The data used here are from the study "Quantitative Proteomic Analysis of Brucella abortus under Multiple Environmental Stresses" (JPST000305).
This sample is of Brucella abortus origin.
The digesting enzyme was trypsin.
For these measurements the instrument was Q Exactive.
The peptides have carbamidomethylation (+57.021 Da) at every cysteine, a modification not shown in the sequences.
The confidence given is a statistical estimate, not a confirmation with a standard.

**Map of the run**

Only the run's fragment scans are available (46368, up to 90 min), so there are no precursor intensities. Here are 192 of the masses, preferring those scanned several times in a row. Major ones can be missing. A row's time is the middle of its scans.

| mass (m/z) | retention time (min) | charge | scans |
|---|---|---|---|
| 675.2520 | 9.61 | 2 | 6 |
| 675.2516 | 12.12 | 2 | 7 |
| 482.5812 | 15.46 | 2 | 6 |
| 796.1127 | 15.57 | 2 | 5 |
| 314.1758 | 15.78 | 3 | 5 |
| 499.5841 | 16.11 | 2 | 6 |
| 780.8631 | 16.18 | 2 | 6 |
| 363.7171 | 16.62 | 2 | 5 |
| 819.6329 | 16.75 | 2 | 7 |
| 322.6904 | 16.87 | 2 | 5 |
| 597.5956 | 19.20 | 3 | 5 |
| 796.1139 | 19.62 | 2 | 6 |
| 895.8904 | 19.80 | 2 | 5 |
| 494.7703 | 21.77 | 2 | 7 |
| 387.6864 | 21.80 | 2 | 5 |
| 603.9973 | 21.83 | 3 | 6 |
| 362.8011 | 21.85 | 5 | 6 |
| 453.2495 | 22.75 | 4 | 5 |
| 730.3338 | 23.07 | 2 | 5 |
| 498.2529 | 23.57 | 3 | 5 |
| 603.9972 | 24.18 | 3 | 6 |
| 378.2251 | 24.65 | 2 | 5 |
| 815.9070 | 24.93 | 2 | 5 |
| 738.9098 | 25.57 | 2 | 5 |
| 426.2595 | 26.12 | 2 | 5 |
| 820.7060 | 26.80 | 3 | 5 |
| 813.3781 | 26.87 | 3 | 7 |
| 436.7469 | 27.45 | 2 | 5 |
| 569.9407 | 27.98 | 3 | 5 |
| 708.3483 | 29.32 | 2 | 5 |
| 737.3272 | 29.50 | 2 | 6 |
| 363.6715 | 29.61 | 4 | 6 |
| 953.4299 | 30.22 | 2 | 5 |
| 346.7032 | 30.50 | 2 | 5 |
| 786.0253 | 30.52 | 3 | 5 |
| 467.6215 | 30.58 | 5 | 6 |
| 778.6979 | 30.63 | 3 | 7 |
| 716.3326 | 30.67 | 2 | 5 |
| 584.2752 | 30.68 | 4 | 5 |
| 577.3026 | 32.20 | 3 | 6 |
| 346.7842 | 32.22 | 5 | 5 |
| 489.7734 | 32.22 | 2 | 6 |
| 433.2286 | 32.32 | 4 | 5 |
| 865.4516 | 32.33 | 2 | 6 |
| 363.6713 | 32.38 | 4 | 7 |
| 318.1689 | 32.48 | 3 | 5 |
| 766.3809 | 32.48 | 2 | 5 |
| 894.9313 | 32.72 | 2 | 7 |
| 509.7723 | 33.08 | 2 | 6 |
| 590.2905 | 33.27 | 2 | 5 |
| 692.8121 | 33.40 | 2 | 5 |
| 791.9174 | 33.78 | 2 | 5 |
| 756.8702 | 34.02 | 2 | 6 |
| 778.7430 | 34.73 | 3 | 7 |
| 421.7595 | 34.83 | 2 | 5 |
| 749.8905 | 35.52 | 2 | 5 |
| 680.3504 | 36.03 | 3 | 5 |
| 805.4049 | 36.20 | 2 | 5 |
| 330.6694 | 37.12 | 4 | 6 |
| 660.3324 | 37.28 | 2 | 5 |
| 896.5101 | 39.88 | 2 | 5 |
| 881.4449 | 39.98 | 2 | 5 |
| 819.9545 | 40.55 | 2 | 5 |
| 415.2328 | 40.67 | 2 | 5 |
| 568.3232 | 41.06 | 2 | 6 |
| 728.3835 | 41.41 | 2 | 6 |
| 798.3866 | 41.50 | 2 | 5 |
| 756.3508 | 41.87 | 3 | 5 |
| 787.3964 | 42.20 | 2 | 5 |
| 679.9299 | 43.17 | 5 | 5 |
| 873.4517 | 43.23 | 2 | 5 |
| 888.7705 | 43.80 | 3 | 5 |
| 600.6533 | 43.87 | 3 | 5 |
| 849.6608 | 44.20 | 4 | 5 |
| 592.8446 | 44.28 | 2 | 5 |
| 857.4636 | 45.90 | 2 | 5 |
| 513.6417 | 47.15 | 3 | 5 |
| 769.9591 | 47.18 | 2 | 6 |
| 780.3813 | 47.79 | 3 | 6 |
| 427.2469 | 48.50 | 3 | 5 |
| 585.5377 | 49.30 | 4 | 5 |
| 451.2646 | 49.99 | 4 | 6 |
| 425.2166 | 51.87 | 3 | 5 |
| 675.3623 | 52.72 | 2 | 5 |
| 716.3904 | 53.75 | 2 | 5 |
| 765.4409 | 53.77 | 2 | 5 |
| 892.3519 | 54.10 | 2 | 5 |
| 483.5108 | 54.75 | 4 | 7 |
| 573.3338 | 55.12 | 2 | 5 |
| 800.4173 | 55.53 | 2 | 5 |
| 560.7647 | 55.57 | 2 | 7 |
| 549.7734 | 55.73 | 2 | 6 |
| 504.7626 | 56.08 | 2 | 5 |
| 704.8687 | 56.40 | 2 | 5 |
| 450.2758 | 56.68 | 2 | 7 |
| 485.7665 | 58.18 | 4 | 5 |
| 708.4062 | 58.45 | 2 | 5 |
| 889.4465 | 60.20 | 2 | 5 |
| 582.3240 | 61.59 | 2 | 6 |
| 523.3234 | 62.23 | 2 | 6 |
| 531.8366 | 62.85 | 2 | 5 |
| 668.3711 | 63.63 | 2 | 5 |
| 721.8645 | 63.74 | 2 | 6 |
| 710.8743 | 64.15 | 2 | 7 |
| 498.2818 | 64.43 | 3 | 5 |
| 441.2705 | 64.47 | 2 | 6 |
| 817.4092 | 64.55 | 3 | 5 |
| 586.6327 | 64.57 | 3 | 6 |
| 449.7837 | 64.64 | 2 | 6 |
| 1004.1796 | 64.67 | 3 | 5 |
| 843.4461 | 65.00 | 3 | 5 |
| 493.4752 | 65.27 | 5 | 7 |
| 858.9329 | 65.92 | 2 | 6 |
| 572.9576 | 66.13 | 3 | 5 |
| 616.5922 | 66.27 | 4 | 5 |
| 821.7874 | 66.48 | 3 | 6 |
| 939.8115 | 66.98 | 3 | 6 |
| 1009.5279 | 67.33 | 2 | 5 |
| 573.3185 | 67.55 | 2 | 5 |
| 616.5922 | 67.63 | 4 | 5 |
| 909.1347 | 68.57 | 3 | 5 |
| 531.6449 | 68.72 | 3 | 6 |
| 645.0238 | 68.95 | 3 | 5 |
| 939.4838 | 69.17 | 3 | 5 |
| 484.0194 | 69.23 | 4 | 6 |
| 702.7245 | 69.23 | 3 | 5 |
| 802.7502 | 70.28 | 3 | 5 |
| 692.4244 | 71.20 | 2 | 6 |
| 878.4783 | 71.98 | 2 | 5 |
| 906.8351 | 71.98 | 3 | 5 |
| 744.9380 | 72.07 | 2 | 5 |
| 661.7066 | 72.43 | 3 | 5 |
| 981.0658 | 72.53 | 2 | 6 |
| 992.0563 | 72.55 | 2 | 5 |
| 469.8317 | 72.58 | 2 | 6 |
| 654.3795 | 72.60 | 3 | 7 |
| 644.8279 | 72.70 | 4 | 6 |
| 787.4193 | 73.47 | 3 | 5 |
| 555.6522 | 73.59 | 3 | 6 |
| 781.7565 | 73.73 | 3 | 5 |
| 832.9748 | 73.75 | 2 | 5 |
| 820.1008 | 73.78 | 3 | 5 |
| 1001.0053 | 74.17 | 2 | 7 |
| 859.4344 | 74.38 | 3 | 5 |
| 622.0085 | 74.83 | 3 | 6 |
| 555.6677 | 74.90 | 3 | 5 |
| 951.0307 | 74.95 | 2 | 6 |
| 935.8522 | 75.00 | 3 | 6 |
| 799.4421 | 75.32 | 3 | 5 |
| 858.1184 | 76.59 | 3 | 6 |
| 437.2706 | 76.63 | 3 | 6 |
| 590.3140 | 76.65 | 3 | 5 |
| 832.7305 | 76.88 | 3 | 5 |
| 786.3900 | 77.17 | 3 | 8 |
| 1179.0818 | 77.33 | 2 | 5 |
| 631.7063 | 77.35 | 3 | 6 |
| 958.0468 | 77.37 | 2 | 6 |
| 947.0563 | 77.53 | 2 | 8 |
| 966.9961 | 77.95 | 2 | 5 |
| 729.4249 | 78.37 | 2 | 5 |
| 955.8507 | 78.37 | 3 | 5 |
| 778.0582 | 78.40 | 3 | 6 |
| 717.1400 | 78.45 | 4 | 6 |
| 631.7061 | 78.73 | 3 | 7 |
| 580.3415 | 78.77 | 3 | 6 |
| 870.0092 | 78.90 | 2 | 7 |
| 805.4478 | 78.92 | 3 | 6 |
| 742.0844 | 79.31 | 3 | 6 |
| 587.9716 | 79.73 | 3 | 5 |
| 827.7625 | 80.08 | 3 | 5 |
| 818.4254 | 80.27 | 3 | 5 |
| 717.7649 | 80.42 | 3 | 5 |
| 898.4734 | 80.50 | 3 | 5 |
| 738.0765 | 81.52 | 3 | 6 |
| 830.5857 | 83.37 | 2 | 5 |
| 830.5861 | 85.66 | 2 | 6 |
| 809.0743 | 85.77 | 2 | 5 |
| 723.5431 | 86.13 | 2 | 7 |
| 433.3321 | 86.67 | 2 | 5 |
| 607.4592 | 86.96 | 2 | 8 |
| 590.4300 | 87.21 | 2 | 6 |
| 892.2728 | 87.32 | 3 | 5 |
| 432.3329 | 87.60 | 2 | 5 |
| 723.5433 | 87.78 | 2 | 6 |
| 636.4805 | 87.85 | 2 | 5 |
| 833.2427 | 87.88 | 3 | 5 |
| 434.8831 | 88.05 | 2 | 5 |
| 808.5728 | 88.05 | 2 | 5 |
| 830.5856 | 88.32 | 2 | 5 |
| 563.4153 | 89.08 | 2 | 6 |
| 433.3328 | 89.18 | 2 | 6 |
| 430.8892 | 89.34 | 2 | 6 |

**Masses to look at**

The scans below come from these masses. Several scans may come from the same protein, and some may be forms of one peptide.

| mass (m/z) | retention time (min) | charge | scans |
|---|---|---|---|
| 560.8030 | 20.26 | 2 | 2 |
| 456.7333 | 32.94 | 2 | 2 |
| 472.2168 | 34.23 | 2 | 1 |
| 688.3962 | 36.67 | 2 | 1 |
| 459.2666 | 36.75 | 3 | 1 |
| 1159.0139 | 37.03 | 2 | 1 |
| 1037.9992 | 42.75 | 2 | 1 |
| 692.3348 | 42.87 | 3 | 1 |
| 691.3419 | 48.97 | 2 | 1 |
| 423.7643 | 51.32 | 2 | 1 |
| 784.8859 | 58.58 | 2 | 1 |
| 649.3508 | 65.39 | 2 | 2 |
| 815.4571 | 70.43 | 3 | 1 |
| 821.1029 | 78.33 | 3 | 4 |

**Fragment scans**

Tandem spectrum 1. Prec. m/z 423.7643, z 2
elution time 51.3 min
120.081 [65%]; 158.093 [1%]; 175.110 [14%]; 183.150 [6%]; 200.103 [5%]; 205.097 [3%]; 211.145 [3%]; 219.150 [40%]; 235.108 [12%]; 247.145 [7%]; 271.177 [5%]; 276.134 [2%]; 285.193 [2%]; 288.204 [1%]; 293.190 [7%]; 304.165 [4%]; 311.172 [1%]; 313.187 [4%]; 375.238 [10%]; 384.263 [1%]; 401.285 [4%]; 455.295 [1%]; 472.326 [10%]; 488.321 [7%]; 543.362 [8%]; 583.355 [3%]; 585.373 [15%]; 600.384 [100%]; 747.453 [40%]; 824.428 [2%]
Peak annotations:
- y2 +LR, 288.204
- y3 +L, 401.285
- y4 +A, 472.326
- y5 +A, 543.362
- y6 +G, 600.384
- y7 +F, 747.453
- b2 +VF, 247.145
- b3 +G, 304.165
- y1-NH3, 158.093
- y2-NH3, 271.177
- y3-NH3, 384.263
- y4-NH3, 455.295
- y6-NH3, 583.355
- a2, 219.150
- internal-GAA, 200.103
- internal-FG, 205.097
- internal-FGA, 276.134
- internal-GAAL, 313.187
- immonium F, 120.081
Match: VFGAALLR
Confidence in the match: 0.99

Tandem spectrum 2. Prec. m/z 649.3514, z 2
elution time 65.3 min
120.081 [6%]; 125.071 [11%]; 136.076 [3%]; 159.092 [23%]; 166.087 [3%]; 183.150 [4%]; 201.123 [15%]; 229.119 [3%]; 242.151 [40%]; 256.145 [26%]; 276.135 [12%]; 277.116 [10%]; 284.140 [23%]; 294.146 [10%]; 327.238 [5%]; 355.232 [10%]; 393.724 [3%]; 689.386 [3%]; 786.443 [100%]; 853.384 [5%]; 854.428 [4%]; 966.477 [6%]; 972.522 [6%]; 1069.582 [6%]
Peak annotations:
- y7, 689.386
- y8 +P, 786.443
- y8++, 393.724
- y9 +W, 972.522
- y10 +P, 1069.582
- b2 +DL, 229.119
- a2, 201.123
- internal-PW-CO, 256.145
- internal-PW, 284.140
- immonium W, 159.092
Match: DLPWPSVTGLGR
Confidence in the match: 0.90

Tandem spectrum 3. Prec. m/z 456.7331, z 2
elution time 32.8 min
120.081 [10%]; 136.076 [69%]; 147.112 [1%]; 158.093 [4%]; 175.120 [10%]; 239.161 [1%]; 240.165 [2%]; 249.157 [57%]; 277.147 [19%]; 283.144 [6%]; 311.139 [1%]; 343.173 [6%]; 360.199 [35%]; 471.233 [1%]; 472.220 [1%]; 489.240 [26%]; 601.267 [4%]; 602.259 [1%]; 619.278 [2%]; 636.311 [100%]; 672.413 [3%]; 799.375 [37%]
Peak annotations:
- y1 +R, 175.120
- y4 +GGA, 360.199
- y5 +E, 489.240
- y6 +F, 636.311
- y7 +Y, 799.375
- y1-NH3, 158.093
- y4-NH3, 343.173
- y5-H2O, 471.233
- y5-NH3, 472.220
- y6-NH3, 619.278
- a2, 249.157
- internal-YF-CO, 283.144
- internal-YF, 311.139
- immonium F, 120.081
- immonium Y, 136.076
Match: IYFEGGAR
Confidence in the match: 0.99

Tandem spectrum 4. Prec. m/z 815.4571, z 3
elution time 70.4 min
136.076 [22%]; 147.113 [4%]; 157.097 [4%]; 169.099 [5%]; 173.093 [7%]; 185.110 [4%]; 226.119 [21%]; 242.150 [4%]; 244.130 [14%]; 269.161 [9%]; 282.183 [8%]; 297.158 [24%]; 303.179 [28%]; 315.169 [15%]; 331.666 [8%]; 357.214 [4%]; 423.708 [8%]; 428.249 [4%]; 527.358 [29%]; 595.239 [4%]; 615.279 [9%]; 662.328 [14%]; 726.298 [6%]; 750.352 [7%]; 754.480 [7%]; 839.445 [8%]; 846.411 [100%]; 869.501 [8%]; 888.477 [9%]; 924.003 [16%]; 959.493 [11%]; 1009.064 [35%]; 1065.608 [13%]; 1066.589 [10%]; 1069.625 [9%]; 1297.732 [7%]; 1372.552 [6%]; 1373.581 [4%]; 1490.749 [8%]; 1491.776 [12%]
Peak annotations:
- y1 +K, 147.113
- y5, 527.358
- y7 +NL, 754.480
- y8 +D, 869.501
- y10 +TV, 1069.625
- y12 +DL, 1297.732
- y17++, 888.477
- y18++ +A, 924.003
- y20++ +GL, 1009.064
- y21++ +L, 1065.608
- b3 +AAT, 244.130
- b4 +A, 315.169
- b5 +L, 428.249
- b20++, 959.493
- b3-H2O, 226.119
- b4-H2O, 297.158
- internal-PA, 169.099
- internal-AT, 173.093
- internal-ALG, 242.150
- internal-LPA, 282.183
- internal-ATAL, 357.214
Match: AATALGLAVNAGHDLTVDNLPALVK
Confidence in the match: 0.90

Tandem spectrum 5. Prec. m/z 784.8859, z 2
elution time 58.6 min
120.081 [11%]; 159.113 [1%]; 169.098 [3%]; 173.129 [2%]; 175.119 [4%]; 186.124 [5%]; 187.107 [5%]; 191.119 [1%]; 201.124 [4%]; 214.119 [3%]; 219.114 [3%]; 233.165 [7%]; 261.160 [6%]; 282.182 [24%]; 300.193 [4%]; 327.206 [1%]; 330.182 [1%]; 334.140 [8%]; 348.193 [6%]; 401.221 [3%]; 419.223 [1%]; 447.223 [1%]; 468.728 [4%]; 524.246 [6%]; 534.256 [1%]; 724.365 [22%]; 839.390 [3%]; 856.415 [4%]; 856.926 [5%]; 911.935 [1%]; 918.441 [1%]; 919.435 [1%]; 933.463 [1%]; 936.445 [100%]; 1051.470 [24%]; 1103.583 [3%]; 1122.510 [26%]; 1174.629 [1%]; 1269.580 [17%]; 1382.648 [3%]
Peak annotations:
- y1 +R, 175.119
- y4 +GYE, 524.246
- y6 +SL, 724.365
- y7 +D, 839.390
- y8 +P, 936.445
- y8++, 468.728
- y9 +D, 1051.470
- y10 +A, 1122.510
- y11 +F, 1269.580
- y12 +L, 1382.648
- b2 +VS, 187.107
- b3 +L, 300.193
- y8-H2O, 918.441
- b2-H2O, 169.098
- b3-H2O, 282.182
- a2, 159.113
- internal-SL-CO, 173.129
- internal-FA-CO, 191.119
- internal-SL, 201.124
- internal-FA, 219.114
- internal-LF-CO, 233.165
- internal-LF, 261.160
- internal-SLF-H2O, 330.182
- internal-FAD, 334.140
- internal-SLF, 348.193
- internal-LFAD, 447.223
- immonium F, 120.081
Match: VSLFADPDSLGYER
Confidence in the match: 0.99

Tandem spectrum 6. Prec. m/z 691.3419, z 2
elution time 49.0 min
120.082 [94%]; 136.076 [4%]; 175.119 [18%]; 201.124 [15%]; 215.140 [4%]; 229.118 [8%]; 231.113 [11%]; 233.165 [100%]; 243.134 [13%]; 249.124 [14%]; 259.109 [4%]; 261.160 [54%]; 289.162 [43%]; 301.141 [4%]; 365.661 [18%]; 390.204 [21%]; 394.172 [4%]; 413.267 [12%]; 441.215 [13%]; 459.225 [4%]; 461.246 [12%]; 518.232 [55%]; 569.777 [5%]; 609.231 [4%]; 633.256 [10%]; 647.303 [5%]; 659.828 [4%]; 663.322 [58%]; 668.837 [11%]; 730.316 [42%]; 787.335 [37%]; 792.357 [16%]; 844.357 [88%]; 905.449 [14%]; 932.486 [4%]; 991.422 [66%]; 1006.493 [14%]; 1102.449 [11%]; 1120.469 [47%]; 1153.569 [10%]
Peak annotations:
- y1 +R, 175.119
- y2 +N, 289.162
- y6, 663.322
- y7 +E, 792.357
- y8 +L, 905.449
- y9 +T, 1006.493
- y10 +F, 1153.569
- b2 +EV, 229.118
- b4-H2O, 459.225
- a2, 201.124
- immonium F, 120.082
- immonium Y, 136.076
Match: EVFTLEPGGYNR
Confidence in the match: 0.99
Apparently also in the isolation window: FLEFGGPDGGDGGR, charge 2, m/z 690.81; its peaks: b2 261.160, b3 390.204, y6 518.232, y7 633.256, y8 730.316, y9 787.335, y10 844.357, y11 991.422, y12 1120.469

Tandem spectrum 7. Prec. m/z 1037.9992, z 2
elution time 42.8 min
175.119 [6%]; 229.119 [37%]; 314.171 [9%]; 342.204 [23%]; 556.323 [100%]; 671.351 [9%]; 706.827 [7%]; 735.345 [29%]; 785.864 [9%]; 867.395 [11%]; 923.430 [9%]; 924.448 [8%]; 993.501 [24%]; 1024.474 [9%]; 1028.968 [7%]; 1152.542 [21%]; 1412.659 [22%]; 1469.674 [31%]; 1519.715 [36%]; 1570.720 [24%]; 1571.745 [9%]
Peak annotations:
- y1 +R, 175.119
- y6, 556.323
- y7 +D, 671.351
- y9 +HD, 923.430
- y10 +T, 1024.474
- y14, 1412.659
- y14++, 706.827
- y15 +G, 1469.674
- y15++, 735.345
- y16 +T, 1570.720
- y16++, 785.864
- y17++ +Y, 867.395
- b2 +VE, 229.119
- b3 +L, 342.204
- b11, 1152.542
Match: VELYTGPYGATHDDPAAAAR
Confidence in the match: 0.99

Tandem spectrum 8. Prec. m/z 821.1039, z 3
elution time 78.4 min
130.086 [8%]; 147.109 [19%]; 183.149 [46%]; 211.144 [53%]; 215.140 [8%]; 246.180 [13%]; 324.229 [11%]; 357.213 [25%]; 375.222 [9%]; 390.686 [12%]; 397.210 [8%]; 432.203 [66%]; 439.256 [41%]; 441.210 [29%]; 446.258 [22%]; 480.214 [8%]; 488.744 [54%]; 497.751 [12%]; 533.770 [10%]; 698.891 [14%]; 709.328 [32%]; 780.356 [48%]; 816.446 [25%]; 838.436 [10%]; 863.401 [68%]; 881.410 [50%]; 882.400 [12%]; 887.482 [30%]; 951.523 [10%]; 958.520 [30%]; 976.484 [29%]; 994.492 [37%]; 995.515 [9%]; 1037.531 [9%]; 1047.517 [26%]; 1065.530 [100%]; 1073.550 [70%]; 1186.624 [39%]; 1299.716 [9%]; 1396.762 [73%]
Peak annotations:
- y2 +VK, 246.180
- y3 +E, 375.222
- y4 +A, 446.258
- y7 +EQI, 816.446
- y8 +A, 887.482
- y9 +A, 958.520
- y10 +D, 1073.550
- y11 +I, 1186.624
- y12 +L, 1299.716
- y13 +P, 1396.762
- y13++, 698.891
- b4, 480.214
- b6 +TQ, 709.328
- b7 +A, 780.356
- b7++, 390.686
- b8 +T, 881.410
- b8++, 441.210
- b9 +L, 994.492
- b9++, 497.751
- b10 +A, 1065.530
- y1-NH3, 130.086
- y3-H2O, 357.213
- b8-H2O, 863.401
- b8-H2O++, 432.203
- b9-H2O, 976.484
- b9-H2O++, 488.744
- b10-H2O, 1047.517
- a10, 1037.531
- internal-PL-CO, 183.149
- internal-PL, 211.144
- internal-TL, 215.140
- internal-PLI, 324.229
- internal-PLID, 439.256
Match: HNLDTQATLAPLIDAAEQIAEVK
Confidence in the match: 0.99

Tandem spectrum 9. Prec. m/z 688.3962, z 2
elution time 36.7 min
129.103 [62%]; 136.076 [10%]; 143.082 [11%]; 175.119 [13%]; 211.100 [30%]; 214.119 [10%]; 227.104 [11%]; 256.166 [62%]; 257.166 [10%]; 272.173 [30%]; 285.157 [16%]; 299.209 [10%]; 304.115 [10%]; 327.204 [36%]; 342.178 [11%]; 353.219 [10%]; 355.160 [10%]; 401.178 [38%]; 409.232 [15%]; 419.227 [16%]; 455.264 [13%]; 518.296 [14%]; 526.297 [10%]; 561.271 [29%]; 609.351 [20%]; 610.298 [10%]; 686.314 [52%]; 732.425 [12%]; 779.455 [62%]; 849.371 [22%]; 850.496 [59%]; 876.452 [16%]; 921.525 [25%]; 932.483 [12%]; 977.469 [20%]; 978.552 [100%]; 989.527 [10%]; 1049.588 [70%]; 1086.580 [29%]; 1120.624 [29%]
Peak annotations:
- y1 +R, 175.119
- y2 +P, 272.173
- y3 +H, 409.232
- y5 +TV, 609.351
- y7 +GL, 779.455
- y8 +A, 850.496
- y9 +A, 921.525
- y10 +G, 978.552
- y11 +A, 1049.588
- y12 +A, 1120.624
- b2 +AA, 143.082
- b3 +L, 256.166
- b4 +A, 327.204
- b6 +AG, 455.264
- b7 +A, 526.297
- a4, 299.209
Match: AALAAGAAGLTVHPR
Confidence in the match: 0.99

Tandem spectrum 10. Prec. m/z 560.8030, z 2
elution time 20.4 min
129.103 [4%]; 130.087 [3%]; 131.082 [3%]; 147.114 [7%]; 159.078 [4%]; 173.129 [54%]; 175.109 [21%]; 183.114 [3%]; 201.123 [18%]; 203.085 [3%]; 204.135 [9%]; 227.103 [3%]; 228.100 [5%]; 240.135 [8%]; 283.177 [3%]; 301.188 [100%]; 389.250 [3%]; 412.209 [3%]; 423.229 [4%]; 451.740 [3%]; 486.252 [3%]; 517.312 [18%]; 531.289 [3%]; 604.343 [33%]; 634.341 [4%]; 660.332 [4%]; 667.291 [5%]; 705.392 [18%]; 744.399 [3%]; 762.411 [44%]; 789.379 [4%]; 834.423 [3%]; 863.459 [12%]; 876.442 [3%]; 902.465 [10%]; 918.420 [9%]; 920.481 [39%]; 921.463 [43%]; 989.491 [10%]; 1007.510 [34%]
Peak annotations:
- y3 +TIR, 389.250
- y5 +GA, 517.312
- y6 +S, 604.343
- y7 +T, 705.392
- y8 +G, 762.411
- y9 +T, 863.459
- y10 +G, 920.481
- y11 +S, 1007.510
- b2 +LS, 201.123
- y8-H2O, 744.399
- y9-H2O++, 423.229
- y10-H2O, 902.465
- y10-H2O++, 451.740
- b2-H2O, 183.114
- b3-H2O, 240.135
- a2, 173.129
- internal-GT-CO, 131.082
- internal-GT, 159.078
Match: LSGTGTSGATIR
Confidence in the match: 0.99
Apparently also in the isolation window: MAEEEVEAGR, charge 2, m/z 560.75; its peaks: b2 203.085, y5 531.289, y6 660.332, y7 789.379, y8 918.420

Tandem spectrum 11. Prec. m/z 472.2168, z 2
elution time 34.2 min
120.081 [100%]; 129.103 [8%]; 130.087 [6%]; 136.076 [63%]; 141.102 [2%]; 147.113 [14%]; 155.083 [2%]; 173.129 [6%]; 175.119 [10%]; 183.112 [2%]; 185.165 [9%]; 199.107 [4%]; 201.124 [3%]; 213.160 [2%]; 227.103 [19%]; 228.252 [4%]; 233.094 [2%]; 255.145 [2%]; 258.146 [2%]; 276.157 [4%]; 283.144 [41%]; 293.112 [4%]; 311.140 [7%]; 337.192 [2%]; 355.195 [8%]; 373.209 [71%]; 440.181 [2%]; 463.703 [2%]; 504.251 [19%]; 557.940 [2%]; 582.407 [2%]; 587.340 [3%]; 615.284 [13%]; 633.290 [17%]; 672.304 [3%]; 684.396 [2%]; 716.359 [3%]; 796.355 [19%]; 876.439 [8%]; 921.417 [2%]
Peak annotations:
- y1 +K, 147.113
- y2 +E, 276.157
- y3 +P, 373.209
- y4 +M, 504.251
- y5 +E, 633.290
- y6 +Y, 796.355
- b2 +FY, 311.140
- b3 +E, 440.181
- y1-H2O, 129.103
- y1-NH3, 130.087
- y2-H2O, 258.146
- y3-H2O, 355.195
- y5-H2O, 615.284
- a2, 283.144
- parent-NH3++, 463.703
- internal-PE-CO, 199.107
- internal-PE, 227.103
- internal-YE, 293.112
- immonium F, 120.081
- immonium Y, 136.076
Match: FYEMPEK
Confidence in the match: 0.99

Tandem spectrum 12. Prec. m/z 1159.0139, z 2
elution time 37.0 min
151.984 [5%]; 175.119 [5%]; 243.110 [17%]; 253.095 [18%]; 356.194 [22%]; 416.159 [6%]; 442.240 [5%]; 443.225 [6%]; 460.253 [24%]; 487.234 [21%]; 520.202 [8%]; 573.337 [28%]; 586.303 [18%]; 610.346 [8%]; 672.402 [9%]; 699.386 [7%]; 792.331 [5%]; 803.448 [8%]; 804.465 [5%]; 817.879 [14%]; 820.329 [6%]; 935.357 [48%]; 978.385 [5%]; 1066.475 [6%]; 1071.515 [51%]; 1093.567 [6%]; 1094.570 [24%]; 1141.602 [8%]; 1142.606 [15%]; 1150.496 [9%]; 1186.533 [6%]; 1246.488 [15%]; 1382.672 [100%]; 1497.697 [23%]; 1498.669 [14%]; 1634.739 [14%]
Peak annotations:
- y1 +R, 175.119
- y5, 610.346
- y10, 1071.515
- y11 +D, 1186.533
- y13 +PV, 1382.672
- y14 +D, 1497.697
- y15 +H, 1634.739
- y15++, 817.879
- b5, 520.202
- b7 +YH, 820.329
- b8 +D, 935.357
- b11 +PVD, 1246.488
- b18-NH3++, 978.385
- a7, 792.331
- parent-NH3++, 1150.496
- internal-HD, 253.095
- internal-YHD, 416.159
Match: ADDFAYHDPVDGSTSEHQGIR
Confidence in the match: 0.90

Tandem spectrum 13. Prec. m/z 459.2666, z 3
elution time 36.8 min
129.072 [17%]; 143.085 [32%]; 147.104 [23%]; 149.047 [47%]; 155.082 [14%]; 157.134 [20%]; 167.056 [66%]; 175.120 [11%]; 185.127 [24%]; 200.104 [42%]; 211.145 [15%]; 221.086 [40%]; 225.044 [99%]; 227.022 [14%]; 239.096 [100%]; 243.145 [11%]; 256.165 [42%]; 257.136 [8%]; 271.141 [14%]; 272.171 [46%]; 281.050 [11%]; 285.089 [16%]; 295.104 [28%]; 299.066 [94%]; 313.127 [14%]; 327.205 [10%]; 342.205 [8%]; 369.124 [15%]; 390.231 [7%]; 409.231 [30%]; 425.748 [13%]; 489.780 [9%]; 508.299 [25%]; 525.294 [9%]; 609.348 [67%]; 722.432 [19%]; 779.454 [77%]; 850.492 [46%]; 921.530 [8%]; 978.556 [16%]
The same neutral mass as scan 9, in a different charge state and at about the same time. Recurring here: scan 9's y1, y2, y3, y5, y7, y8, y9 and y10.
Peak annotations:
- y1 +R, 175.120
- y2 +P, 272.171
- y3 +H, 409.231
- y4 +V, 508.299
- y5 +T, 609.348
- y6 +L, 722.432
- y7 +G, 779.454
- y7++, 390.231
- y8 +A, 850.492
- y8++, 425.748
- y9 +A, 921.530
- y10 +G, 978.556
- y10++, 489.780
- y11++ +A, 525.294
- b3 +AAL, 256.165
- b4 +A, 327.205
- internal-AAG, 200.104
- internal-AAGA, 271.141
Match: AALAAGAAGLTVHPR
Confidence in the match: 0.99

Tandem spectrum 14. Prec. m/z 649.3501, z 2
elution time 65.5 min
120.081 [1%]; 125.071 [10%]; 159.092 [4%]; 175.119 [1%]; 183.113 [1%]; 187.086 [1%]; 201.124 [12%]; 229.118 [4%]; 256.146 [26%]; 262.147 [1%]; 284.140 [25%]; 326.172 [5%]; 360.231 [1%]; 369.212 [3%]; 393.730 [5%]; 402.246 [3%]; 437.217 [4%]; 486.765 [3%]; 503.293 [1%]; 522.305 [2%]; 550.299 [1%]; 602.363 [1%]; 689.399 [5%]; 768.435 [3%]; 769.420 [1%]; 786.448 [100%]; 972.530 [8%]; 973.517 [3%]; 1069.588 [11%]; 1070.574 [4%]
Same precursor as scan 2 and at about the same time. Recurring here: scan 2's b2, y7, y8, y8++, y9 and y10.
Peak annotations:
- y1 +R, 175.119
- y4 +GLG, 402.246
- y5 +T, 503.293
- y6 +V, 602.363
- y7 +S, 689.399
- y8 +P, 786.448
- y8++, 393.730
- y9 +W, 972.530
- y9++, 486.765
- y10 +P, 1069.588
- b2 +DL, 229.118
- b3 +P, 326.172
- y8-H2O, 768.435
- y8-NH3, 769.420
- a2, 201.124
- internal-PW-CO, 256.146
- internal-PW, 284.140
- immonium W, 159.092
Match: DLPWPSVTGLGR
Confidence in the match: 0.99

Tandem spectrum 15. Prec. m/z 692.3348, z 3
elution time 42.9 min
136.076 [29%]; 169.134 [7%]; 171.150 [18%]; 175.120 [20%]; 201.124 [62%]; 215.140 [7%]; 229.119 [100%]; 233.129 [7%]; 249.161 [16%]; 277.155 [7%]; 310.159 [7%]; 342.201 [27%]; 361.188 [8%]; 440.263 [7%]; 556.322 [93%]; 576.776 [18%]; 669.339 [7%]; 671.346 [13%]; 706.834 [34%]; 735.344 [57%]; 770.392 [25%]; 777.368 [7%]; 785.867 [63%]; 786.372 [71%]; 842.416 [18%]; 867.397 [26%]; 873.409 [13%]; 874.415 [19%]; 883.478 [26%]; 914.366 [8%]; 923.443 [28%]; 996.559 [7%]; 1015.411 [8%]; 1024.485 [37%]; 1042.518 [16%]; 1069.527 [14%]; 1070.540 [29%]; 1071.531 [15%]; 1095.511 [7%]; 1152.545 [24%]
The same neutral mass as scan 7, in a different charge state and at about the same time. Shared peaks include that scan's y1, y6, y7, y10, y14++, y15++, y16++ and y17++.
Peak annotations:
- y1 +R, 175.120
- y6, 556.322
- y7 +D, 671.346
- y8 +D, 786.372
- y10 +TH, 1024.485
- y11 +A, 1095.511
- y12++ +G, 576.776
- y14++ +PY, 706.834
- y15++ +G, 735.344
- y16++ +T, 785.867
- y17++ +Y, 867.397
- b2 +VE, 229.119
- b3 +L, 342.201
- b8, 923.443
- b11 +GAT, 1152.545
- a2, 201.124
- internal-LY-CO, 249.161
- internal-LY, 277.155
- immonium Y, 136.076
Match: VELYTGPYGATHDDPAAAAR
Confidence in the match: 0.99

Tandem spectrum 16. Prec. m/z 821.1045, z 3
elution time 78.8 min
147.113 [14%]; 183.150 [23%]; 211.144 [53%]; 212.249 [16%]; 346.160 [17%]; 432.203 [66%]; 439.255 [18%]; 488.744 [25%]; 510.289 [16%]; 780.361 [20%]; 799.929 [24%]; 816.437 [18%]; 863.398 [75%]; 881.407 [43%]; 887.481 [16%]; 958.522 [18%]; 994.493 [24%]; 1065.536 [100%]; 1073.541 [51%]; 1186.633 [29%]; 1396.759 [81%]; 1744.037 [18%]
Same precursor as scan 8 and at about the same time. Recurring here: that scan's b9, b10, y7, y8, y9, y10, y11 and y13.
Peak annotations:
- y1 +K, 147.113
- y7, 816.437
- y8 +A, 887.481
- y9 +A, 958.522
- y10 +D, 1073.541
- y11 +I, 1186.633
- y13 +PL, 1396.759
- b7, 780.361
- b8 +T, 881.407
- b9 +L, 994.493
- b10 +A, 1065.536
- b6-H2O++, 346.160
- b8-H2O, 863.398
- b8-H2O++, 432.203
- b9-H2O++, 488.744
- internal-PL-CO, 183.150
- internal-PL, 211.144
- internal-PLID, 439.255
- internal-PLIDA, 510.289
Match: HNLDTQATLAPLIDAAEQIAEVK
Confidence in the match: 0.90

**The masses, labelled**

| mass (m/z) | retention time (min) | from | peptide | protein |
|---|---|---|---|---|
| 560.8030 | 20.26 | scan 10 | LSGTGTSGATIR | pgm |
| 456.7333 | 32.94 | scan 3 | IYFEGGAR | pgm |
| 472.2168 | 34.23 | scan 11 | FYEMPEK | Cytidine/deoxycytidylate deaminase family protein (Q578F1) |
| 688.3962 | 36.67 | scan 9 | AALAAGAAGLTVHPR | pdxJ |
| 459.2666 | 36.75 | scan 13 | AALAAGAAGLTVHPR | pdxJ |
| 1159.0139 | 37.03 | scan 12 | ADDFAYHDPVDGSTSEHQGIR | pgm |
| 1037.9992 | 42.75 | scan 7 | VELYTGPYGATHDDPAAAAR | pdxJ |
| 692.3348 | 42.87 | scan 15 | VELYTGPYGATHDDPAAAAR | pdxJ |
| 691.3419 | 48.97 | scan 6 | EVFTLEPGGYNR | Cytidine/deoxycytidylate deaminase family protein (Q578F1) |
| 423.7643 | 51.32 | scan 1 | VFGAALLR | Cytidine/deoxycytidylate deaminase family protein (Q578F1) |
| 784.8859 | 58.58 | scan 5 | VSLFADPDSLGYER | pdxJ |
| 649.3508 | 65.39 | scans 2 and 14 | DLPWPSVTGLGR | pdxJ |
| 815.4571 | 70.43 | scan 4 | AATALGLAVNAGHDLTVDNLPALVK | pdxJ |
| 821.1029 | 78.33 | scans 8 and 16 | HNLDTQATLAPLIDAAEQIAEVK | pgm |

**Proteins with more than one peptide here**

- Scans 1, 6 and 11: 3 peptides of Cytidine/deoxycytidylate deaminase family protein (BruAb2_0566, Q578F1). These scans cover residues 34-41, 71-77 and 133-144 of its 199 residues.
- Scans 2, 4, 5, 7, 9, 13, 14 and 15: 5 peptides of Pyridoxine 5'-phosphate synthase (pdxJ, Q57CC2). These scans cover residues 20-46, 134-147, 156-175 and 186-210 of its 246 residues.
- Scans 3, 8, 10, 12 and 16: 4 peptides of phosphoglucomutase (alpha-D-glucose-1,6-bisphosphate-dependent) (pgm, Q57FV8). These scans cover residues 452-480, 485-496 and 509-531 of its 543 residues.